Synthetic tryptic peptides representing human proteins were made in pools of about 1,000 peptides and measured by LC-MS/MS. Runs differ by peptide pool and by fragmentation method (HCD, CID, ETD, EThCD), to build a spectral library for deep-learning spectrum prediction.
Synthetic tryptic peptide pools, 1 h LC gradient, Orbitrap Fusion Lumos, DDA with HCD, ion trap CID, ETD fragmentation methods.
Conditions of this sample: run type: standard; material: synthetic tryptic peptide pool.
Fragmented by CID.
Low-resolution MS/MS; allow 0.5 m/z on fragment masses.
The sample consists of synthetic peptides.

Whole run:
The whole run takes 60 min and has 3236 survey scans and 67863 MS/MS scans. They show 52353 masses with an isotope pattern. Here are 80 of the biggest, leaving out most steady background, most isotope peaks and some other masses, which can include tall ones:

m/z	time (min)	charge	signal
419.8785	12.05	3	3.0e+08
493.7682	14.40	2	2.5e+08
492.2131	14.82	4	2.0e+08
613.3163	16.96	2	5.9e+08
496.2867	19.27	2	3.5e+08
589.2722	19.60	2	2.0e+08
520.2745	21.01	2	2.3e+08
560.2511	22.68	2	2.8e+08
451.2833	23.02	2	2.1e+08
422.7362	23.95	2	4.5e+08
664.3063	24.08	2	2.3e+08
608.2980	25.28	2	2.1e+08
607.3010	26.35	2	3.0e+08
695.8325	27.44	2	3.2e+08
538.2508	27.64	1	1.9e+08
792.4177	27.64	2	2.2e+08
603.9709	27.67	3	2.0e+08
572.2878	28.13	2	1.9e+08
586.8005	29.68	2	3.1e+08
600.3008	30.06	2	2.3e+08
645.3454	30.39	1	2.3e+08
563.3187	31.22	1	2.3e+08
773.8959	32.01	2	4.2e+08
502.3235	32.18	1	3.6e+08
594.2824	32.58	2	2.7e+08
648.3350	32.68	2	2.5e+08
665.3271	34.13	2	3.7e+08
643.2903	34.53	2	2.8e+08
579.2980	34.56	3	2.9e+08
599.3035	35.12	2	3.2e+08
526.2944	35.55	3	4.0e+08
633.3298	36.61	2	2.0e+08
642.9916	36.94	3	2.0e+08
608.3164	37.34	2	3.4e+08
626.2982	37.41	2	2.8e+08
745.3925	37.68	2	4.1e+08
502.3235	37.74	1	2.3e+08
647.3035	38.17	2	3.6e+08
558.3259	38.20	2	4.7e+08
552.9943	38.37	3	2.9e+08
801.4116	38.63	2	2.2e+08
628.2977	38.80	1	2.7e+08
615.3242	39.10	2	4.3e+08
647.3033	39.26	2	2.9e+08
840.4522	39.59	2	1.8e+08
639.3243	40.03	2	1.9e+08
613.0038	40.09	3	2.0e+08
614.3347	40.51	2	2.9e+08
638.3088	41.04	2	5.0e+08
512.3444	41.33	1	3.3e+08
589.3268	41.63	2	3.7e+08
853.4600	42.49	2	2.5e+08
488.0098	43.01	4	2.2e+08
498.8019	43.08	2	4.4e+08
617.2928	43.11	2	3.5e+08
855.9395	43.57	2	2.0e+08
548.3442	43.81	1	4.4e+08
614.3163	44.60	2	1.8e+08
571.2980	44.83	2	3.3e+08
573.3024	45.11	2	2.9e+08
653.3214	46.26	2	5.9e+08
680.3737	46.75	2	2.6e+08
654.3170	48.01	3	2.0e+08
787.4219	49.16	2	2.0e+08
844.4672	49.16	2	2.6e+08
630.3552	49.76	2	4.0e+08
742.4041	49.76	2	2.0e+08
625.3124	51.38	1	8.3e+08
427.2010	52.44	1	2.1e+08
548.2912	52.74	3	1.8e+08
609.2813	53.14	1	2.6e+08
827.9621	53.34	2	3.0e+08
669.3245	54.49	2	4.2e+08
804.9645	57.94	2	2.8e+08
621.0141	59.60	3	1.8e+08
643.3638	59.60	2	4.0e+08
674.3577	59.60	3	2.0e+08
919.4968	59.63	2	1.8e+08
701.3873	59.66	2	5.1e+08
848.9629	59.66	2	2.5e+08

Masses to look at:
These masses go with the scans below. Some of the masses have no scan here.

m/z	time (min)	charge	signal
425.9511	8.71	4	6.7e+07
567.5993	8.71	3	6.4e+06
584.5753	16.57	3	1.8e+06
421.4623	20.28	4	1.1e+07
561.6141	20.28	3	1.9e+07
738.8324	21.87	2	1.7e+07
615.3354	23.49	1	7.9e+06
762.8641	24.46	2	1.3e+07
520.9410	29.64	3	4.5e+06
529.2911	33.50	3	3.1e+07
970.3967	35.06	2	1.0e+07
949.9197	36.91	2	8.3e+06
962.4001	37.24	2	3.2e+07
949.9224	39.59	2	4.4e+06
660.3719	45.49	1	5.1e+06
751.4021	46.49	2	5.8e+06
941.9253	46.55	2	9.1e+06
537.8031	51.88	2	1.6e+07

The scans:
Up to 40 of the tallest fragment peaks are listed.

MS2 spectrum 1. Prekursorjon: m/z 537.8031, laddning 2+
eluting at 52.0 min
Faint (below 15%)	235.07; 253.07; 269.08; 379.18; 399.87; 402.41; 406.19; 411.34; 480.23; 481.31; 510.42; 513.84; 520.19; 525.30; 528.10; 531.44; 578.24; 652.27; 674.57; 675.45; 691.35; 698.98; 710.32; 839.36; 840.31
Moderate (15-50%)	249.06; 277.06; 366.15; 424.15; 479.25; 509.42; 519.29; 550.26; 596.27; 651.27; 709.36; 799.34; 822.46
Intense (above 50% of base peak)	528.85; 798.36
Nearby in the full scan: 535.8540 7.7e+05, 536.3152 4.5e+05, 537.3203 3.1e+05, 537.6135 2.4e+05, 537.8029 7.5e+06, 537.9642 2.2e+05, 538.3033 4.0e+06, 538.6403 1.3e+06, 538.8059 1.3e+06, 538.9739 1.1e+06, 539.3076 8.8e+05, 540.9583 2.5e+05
Best candidate: YLFTALLPH (confidence 99%)
Ion assignments: 235.07 is y2-H2O | 249.06 is a2 | 253.07 is y2 | 277.06 is b2 | 366.15 is y3 | 399.87 is y7++ | 406.19 is b3-H2O | 424.15 is b3 | 479.25 is y4 | 480.23 is y4 isotope | 525.30 is b4 | 528.85 is parent-H2O++ | 550.26 is y5 | 578.24 is b5-H2O | 596.27 is b5 | 651.27 is y6 | 652.27 is y6 isotope | 691.35 is b6-H2O | 709.36 is b6 | 710.32 is b6 isotope | 798.36 is y7 | 799.34 is y7 isotope | 822.46 is b7

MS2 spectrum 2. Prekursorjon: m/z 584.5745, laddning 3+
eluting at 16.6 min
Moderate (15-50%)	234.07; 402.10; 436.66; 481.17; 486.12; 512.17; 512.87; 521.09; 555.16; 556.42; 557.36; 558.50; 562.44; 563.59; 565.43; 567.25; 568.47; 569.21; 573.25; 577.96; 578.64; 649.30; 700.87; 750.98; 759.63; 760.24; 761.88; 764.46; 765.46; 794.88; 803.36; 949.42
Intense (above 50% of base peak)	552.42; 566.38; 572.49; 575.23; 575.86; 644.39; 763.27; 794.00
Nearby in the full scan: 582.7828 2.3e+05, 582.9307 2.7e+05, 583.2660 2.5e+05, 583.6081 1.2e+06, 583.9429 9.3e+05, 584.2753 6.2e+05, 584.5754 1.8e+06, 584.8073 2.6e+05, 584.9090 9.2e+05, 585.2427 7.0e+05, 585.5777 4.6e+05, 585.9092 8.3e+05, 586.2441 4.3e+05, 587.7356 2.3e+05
Best candidate: PC[+57.0215]HFC[+57.0215]TSVNQDGDSK (confidence 90%)
Ion assignments: 234.07 is y2 | 402.10 is b6++ | 436.66 is b7-H2O++ | 486.12 is b8-H2O++ | 521.09 is y5 | 552.42 is b9++ or y14+++ | 578.64 is parent-H2O+++ | 649.30 is y6 | 750.98 is b13-H2O++ | 759.63 is b13++ | 763.27 is y7 | 764.46 is y7 isotope | 803.36 is b6 or b14++ | 949.42 is y9

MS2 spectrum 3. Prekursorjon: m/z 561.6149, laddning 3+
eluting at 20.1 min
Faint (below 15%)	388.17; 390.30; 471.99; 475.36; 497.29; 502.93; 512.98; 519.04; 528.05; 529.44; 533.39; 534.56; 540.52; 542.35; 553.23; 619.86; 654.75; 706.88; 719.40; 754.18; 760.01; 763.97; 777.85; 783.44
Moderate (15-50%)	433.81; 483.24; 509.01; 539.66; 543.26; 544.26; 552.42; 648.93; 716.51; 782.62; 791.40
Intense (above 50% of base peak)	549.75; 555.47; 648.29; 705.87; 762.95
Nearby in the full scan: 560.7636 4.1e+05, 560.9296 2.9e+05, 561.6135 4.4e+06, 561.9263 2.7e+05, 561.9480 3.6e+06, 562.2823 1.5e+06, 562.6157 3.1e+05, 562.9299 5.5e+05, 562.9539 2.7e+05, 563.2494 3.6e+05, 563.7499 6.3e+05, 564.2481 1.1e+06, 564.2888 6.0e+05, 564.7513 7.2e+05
Best candidate: TGNN[+0.9840]GC[+57.0215]LVSPHIREK (confidence 98%)
Ion assignments: 388.17 is b4 | 390.30 is y6++ | 433.81 is y7++ | 483.24 is y8++ | 512.98 is b14+++ | 528.05 is y14+++ | 619.86 is y10++ | 648.29 is y11++ | 705.87 is y12++ | 760.01 is b14-H2O++ | 762.95 is y13++ | 791.40 is y14++

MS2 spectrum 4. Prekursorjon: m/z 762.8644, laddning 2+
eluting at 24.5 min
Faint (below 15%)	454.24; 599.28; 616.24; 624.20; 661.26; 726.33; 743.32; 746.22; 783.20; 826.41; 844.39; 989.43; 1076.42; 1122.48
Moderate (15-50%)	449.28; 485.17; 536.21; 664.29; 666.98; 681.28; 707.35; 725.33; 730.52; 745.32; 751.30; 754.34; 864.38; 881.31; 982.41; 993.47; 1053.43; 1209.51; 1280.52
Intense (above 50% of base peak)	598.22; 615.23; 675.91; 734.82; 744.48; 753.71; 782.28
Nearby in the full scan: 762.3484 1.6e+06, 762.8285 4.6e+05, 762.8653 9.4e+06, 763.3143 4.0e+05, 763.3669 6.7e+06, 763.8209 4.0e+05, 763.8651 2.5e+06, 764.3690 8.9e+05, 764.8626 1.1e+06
Best candidate: MLASEELSQSGGSTK (confidence 99%)
Ion assignments: 449.28 is y5 | 536.21 is y6 | 661.26 is b6 | 664.29 is y7 | 751.30 is y8 | 753.71 is parent-H2O++ | 864.38 is y9 | 989.43 is b9 | 993.47 is y10 | 1076.42 is b10 | 1122.48 is y11 | 1209.51 is y12 | 1280.52 is y13

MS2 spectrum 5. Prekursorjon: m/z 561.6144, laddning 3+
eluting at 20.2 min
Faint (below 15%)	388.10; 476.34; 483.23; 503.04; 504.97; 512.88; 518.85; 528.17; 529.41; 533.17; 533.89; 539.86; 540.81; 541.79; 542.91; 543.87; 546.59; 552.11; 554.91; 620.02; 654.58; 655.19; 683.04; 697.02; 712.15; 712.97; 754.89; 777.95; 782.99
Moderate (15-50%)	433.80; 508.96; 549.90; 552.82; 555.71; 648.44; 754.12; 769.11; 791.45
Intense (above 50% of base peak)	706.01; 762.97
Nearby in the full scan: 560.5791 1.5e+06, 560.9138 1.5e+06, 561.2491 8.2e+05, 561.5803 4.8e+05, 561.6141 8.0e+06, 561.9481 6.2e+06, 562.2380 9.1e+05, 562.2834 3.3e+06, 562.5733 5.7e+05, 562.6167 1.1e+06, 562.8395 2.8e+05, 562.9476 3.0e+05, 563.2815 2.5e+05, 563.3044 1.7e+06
Same precursor as scan 3 and at about the same time. Shared peaks include scan 3's b4, y7++, y8++, y10++, y11++, y12++, y13++ and y14++.
Best candidate: TGNN[+0.9840]GC[+57.0215]LVSPHIREK (confidence 98%)
Ion assignments: 388.10 is b4 | 433.80 is y7++ | 483.23 is y8++ | 508.96 is y13+++ | 539.86 is y9++ | 555.71 is parent-H2O+++ | 620.02 is y10++ | 648.44 is y11++ | 706.01 is y12++ | 762.97 is y13++ | 769.11 is b14++ | 791.45 is y14++

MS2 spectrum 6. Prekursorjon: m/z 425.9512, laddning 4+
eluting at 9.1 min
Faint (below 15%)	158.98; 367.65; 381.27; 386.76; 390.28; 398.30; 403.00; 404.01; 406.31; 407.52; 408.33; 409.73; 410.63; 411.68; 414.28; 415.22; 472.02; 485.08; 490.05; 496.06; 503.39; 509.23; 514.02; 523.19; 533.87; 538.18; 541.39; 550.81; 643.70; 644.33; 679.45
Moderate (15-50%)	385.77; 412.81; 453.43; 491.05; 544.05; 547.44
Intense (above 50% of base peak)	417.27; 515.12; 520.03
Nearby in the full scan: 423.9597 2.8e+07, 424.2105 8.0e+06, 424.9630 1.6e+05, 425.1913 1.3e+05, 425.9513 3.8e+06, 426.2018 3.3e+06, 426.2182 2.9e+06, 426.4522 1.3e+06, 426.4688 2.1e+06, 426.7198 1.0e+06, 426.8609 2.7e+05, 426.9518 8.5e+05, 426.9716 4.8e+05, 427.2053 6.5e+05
Best candidate: ASGQAGEGHHTGDLAHR (confidence 99%)
Ion assignments: 158.98 is b2 | 515.12 is y15+++ | 544.05 is y16+++ | 550.81 is y10++ | 643.70 is y12++ | 679.45 is y13++

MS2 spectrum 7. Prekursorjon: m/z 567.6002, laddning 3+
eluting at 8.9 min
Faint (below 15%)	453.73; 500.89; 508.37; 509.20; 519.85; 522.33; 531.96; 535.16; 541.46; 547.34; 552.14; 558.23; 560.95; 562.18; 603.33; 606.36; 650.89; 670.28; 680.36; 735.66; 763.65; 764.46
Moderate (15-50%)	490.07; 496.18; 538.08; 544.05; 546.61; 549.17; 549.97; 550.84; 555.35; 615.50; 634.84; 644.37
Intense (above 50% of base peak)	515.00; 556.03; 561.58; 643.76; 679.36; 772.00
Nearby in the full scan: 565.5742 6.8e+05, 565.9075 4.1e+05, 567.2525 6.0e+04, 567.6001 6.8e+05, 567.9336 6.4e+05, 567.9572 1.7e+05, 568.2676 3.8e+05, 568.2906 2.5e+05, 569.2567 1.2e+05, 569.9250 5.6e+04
Same neutral mass as scan 6, at another charge and at about the same time. Recurring here: that scan's y12++, y13++ and y15+++.
Best candidate: ASGQAGEGHHTGDLAHR (confidence 99%)
Ion assignments: 453.73 is y8++ | 496.18 is y4 or y14+++ | 515.00 is y15+++ | 522.33 is y9++ | 561.58 is parent-H2O+++ | 603.33 is b13++ | 615.50 is y11++ | 643.76 is y12++ | 679.36 is y13++ | 772.00 is y15++

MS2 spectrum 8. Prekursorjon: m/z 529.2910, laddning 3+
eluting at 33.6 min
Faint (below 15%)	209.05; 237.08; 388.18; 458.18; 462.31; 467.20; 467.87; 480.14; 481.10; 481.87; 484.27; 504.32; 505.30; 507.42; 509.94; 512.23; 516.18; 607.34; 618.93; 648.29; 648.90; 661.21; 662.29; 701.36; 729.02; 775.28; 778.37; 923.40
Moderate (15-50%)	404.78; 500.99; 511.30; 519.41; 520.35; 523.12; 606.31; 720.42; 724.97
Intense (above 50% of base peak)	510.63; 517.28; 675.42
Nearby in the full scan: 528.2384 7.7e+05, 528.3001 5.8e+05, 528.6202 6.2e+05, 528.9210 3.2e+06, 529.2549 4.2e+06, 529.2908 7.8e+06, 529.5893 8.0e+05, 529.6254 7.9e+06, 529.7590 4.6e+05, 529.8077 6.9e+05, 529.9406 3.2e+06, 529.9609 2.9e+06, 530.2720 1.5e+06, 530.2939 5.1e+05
Best candidate: HVIISIDAEKAFDK (confidence 99%)
Ion assignments: 209.05 is a2 | 237.08 is b2 | 404.78 is y7++ | 462.31 is y8++ or y4-H2O | 480.14 is y4 | 509.94 is y9-H2O++ | 618.93 is y11++ | 675.42 is y12++ | 720.42 is b13++ or y6-NH3 | 724.97 is y13++ | 778.37 is b7 | 923.40 is y8

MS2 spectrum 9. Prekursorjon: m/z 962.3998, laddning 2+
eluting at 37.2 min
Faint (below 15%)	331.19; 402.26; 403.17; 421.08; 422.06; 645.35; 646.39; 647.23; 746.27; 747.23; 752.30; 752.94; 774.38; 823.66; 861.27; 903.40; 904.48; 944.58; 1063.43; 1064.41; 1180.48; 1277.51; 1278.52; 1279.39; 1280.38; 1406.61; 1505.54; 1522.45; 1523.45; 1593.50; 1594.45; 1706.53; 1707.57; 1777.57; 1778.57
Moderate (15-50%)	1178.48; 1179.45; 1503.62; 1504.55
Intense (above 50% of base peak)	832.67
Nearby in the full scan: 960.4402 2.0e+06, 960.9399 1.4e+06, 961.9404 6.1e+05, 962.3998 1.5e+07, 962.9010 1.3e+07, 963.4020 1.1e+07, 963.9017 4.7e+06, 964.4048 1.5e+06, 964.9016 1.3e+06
Best candidate: MEC[+57.0215]PEVDC[+57.0215]EEGWALAK (confidence 99%)
Ion assignments: 331.19 is y3 | 402.26 is y4 | 421.08 is b3 | 422.06 is b3 isotope | 645.35 is y6 | 646.39 is y6 isotope | 647.23 is b5 | 746.27 is b6 | 747.23 is b6 isotope | 752.30 is y13++ | 774.38 is y7 | 832.67 is y14++ | 861.27 is b7 | 903.40 is y8 | 904.48 is y8 isotope | 1063.43 is y9 | 1064.41 is y9 isotope | 1178.48 is y10 | 1179.45 is y10 isotope | 1277.51 is y11 | 1278.52 is y11 isotope | 1279.39 is b10 | 1280.38 is b10 isotope | 1406.61 is y12 | 1503.62 is y13 | 1504.55 is y13 isotope | 1522.45 is b12 | 1523.45 is b12 isotope | 1593.50 is b13 | 1594.45 is b13 isotope | 1706.53 is b14 | 1707.57 is b14 isotope | 1777.57 is b15 | 1778.57 is b15 isotope

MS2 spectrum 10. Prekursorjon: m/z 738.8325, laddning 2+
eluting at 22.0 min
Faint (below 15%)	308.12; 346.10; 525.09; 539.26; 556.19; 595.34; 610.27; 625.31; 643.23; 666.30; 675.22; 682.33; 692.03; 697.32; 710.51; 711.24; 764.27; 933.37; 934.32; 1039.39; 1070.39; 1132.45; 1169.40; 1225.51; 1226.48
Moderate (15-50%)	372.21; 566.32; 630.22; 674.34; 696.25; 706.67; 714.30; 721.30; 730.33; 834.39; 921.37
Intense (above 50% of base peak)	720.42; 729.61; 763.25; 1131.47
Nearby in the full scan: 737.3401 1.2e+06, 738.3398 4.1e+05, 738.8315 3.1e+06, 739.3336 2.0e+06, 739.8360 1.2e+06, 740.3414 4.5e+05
Best candidate: GQC[+57.0215]PLSAPAGTM[+15.9949]DR (confidence 99%)
Ion assignments: 346.10 is b3 | 539.26 is b5-NH3 | 556.19 is b5 | 566.32 is y11++ | 595.34 is y5 | 625.31 is b6-H2O | 643.23 is b6 | 666.30 is y6 | 696.25 is b7-H2O | 697.32 is b7-H2O isotope | 710.51 is y13++ | 714.30 is b7 | 729.61 is parent-H2O++ | 763.25 is y7 | 764.27 is y7 isotope | 834.39 is y8 | 921.37 is y9 | 1131.47 is y11 | 1132.45 is y11 isotope | 1169.40 is b12-H2O

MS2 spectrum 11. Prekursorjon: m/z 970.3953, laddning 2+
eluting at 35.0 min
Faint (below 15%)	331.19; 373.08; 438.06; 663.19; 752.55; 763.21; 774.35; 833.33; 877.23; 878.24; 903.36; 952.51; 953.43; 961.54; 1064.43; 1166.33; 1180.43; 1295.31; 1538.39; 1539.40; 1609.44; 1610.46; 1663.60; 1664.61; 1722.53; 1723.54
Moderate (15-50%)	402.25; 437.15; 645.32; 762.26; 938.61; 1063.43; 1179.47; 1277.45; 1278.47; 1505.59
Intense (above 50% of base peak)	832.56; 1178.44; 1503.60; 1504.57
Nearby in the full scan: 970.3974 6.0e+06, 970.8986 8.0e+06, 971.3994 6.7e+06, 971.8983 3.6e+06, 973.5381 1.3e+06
Relative to scan 9, this peptide measures about 15.99 Da heavier. Recurring here: that scan's y7, y8, y9, y10, y11, y13, y13++ and y14++. Shifted by that mass: scan 9's b3 to 437.15, b5 to 663.19, b6 to 762.26, b7 to 877.23, b10 to 1295.31.
Best candidate: M[+15.9949]EC[+57.0215]PEVDC[+57.0215]EEGWALAK (confidence 99%)
Ion assignments: 331.19 is y3 | 402.25 is y4 | 437.15 is b3 | 438.06 is b3 isotope | 645.32 is y6 | 663.19 is b5 | 752.55 is y13++ | 762.26 is b6 | 763.21 is b6 isotope | 774.35 is y7 | 832.56 is y14++ | 877.23 is b7 | 878.24 is b7 isotope | 903.36 is y8 | 961.54 is parent-H2O++ | 1063.43 is y9 | 1064.43 is y9 isotope | 1166.33 is b9 | 1178.44 is y10 | 1179.47 is y10 isotope | 1277.45 is y11 | 1278.47 is y11 isotope | 1295.31 is b10 | 1503.60 is y13 | 1504.57 is y13 isotope | 1538.39 is b12 | 1539.40 is b12 isotope | 1609.44 is b13 | 1610.46 is b13 isotope | 1663.60 is y14 | 1664.61 is y14 isotope | 1722.53 is b14 | 1723.54 is b14 isotope

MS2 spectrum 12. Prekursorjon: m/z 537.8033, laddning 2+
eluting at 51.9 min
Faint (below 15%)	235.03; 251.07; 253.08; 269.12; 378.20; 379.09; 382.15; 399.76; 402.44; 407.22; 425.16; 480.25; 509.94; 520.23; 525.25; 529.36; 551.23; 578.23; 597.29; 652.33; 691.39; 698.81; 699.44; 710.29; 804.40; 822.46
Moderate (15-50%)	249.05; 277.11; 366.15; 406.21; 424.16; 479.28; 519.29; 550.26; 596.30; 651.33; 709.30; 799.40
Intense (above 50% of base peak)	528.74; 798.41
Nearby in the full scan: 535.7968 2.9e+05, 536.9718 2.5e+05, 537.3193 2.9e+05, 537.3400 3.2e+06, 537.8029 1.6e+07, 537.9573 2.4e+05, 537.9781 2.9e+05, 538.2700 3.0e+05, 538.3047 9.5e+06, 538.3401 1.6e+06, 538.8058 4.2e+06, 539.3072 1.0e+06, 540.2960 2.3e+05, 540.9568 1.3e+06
Same precursor as scan 1 and at about the same time. Shared peaks include scan 1's b7, y2, y3, y4, y5, y6, y7 and y7++.
Best candidate: YLFTALLPH (confidence 99%)
Ion assignments: 235.03 is y2-H2O | 249.05 is a2 | 253.08 is y2 | 277.11 is b2 | 366.15 is y3 | 399.76 is y7++ | 406.21 is b3-H2O | 407.22 is b3-H2O isotope | 424.16 is b3 | 425.16 is b3 isotope | 479.28 is y4 | 480.25 is y4 isotope | 525.25 is b4 | 528.74 is parent-H2O++ | 550.26 is y5 | 551.23 is y5 isotope | 578.23 is b5-H2O | 596.30 is b5 | 597.29 is b5 isotope | 651.33 is y6 | 652.33 is y6 isotope | 691.39 is b6-H2O | 709.30 is b6 | 710.29 is b6 isotope | 798.41 is y7 | 799.40 is y7 isotope | 804.40 is b7-H2O | 822.46 is b7

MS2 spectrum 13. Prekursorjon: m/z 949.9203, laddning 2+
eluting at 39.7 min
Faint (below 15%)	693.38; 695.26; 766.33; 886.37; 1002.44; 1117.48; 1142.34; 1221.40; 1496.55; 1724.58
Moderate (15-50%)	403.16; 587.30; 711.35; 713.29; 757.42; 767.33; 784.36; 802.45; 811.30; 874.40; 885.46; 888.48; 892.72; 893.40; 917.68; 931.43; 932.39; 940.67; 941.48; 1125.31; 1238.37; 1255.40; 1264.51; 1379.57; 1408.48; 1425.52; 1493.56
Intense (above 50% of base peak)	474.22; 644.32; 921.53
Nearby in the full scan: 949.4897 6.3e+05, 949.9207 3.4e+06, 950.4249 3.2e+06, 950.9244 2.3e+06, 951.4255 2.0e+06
Best candidate: NYQNDM[+15.9949]DNMLGLAEVR (confidence 99%)
Ion assignments: 403.16 is y3 | 474.22 is y4 | 587.30 is y5 | 644.32 is y6 | 757.42 is y7 | 802.45 is y14-H2O++ | 811.30 is y14++ | 888.48 is y8 | 892.72 is y15++ | 940.67 is parent-H2O++ | 1002.44 is y9 | 1117.48 is y10 | 1125.31 is b9-NH3 | 1142.34 is b9 | 1238.37 is b10-NH3 | 1255.40 is b10 | 1264.51 is y11 | 1379.57 is y12 | 1408.48 is b12-NH3 | 1425.52 is b12 | 1493.56 is y13 | 1496.55 is b13 | 1724.58 is b15

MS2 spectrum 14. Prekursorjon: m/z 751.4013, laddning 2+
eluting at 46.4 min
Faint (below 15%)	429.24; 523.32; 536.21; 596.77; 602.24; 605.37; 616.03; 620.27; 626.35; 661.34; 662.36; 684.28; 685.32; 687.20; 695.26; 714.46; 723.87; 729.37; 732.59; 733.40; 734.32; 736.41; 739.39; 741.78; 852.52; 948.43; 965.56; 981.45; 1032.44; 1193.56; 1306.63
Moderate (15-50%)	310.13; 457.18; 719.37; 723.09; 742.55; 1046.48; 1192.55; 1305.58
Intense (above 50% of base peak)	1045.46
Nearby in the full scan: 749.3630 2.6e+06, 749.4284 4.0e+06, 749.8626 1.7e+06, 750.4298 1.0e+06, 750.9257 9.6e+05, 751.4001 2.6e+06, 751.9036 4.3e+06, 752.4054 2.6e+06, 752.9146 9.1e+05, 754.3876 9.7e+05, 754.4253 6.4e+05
Best candidate: no peptide assigned

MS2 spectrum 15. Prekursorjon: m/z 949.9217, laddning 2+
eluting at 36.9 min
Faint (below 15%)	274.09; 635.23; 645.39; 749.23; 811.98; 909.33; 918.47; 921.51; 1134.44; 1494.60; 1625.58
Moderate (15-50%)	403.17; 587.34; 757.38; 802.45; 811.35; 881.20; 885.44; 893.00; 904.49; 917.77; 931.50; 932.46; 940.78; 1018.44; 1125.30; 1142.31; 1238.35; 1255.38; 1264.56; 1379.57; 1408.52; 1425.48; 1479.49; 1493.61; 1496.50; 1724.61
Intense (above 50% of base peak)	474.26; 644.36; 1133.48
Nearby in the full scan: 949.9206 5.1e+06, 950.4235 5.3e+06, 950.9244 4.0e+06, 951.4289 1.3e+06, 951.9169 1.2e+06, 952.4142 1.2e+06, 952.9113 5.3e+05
The same precursor as scan 13, but 3 min earlier. A modification may sit on another residue here, which would move the fragments between the two sites. Recurring here: that scan's y5, y6, y7, y11, y12, y13, y14++ and y15++.
Best candidate: NYQNDMDNM[+15.9949]LGLAEVR (confidence 99%)
Ion assignments: 274.09 is y2 | 403.17 is y3 | 474.26 is y4 | 587.34 is y5 | 635.23 is b5 | 644.36 is y6 | 645.39 is y6 isotope | 749.23 is b6-NH3 | 757.38 is y7 | 802.45 is y14-H2O++ | 811.35 is y14++ | 881.20 is b7 | 893.00 is y15++ | 904.49 is y8 | 940.78 is parent-H2O++ | 1018.44 is y9 | 1125.30 is b9-NH3 | 1133.48 is y10 | 1134.44 is y10 isotope | 1142.31 is b9 | 1238.35 is b10-NH3 | 1255.38 is b10 | 1264.56 is y11 | 1379.57 is y12 | 1408.52 is b12-NH3 | 1425.48 is b12 | 1479.49 is b13-NH3 | 1493.61 is y13 | 1494.60 is y13 isotope | 1496.50 is b13 | 1625.58 is b14 | 1724.61 is b15

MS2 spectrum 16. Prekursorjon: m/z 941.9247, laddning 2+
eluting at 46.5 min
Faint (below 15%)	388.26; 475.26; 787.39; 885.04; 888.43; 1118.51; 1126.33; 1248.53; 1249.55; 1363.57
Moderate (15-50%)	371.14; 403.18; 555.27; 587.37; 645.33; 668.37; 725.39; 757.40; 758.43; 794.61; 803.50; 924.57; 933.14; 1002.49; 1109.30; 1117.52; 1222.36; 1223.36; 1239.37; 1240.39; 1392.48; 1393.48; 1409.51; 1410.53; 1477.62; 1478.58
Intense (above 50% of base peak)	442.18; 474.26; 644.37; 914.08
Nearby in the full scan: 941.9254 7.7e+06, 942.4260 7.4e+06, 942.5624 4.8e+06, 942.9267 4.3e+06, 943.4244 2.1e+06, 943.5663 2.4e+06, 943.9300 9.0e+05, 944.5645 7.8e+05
Against scan 13, the neutral mass is about 15.99 Da lighter. The peaks in common include scan 13's y3, y4, y5, y6, y7, y8, y9 and y10. Moved by the same mass: that scan's b9 to 1126.33, b10 to 1239.37, b12 to 1409.51, y11 to 1248.53, y12 to 1363.57.
Best candidate: NYQNDMDNMLGLAEVR (confidence 99%)
Ion assignments: 388.26 is b3-H2O | 403.18 is y3 | 474.26 is y4 | 475.26 is y4 isotope | 587.37 is y5 | 644.37 is y6 | 645.33 is y6 isotope | 757.40 is y7 | 758.43 is y7 isotope | 803.50 is y14++ | 885.04 is y15++ | 888.43 is y8 | 933.14 is parent-H2O++ | 1002.49 is y9 | 1109.30 is b9-NH3 | 1117.52 is y10 | 1118.51 is y10 isotope | 1126.33 is b9 | 1222.36 is b10-NH3 | 1223.36 is b10-NH3 isotope | 1239.37 is b10 | 1240.39 is b10 isotope | 1248.53 is y11 | 1249.55 is y11 isotope | 1363.57 is y12 | 1392.48 is b12-NH3 | 1393.48 is b12-NH3 isotope | 1409.51 is b12 | 1410.53 is b12 isotope | 1477.62 is y13 | 1478.58 is y13 isotope

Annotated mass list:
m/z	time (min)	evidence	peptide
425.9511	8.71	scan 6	ASGQAGEGHHTGDLAHR
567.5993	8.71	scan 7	ASGQAGEGHHTGDLAHR
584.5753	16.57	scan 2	PC[+57.0215]HFC[+57.0215]TSVNQDGDSK
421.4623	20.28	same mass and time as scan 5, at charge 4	TGNN[+0.9840]GC[+57.0215]LVSPHIREK
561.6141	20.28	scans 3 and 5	TGNN[+0.9840]GC[+57.0215]LVSPHIREK
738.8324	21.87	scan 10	GQC[+57.0215]PLSAPAGTM[+15.9949]DR
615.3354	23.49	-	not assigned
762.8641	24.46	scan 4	MLASEELSQSGGSTK
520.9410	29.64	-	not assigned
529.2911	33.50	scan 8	HVIISIDAEKAFDK
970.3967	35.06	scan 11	M[+15.9949]EC[+57.0215]PEVDC[+57.0215]EEGWALAK
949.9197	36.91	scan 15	NYQNDMDNM[+15.9949]LGLAEVR
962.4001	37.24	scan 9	MEC[+57.0215]PEVDC[+57.0215]EEGWALAK
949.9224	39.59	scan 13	NYQNDM[+15.9949]DNMLGLAEVR
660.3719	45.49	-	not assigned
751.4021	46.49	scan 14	not assigned
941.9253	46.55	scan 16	NYQNDMDNMLGLAEVR
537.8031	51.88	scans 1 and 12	YLFTALLPH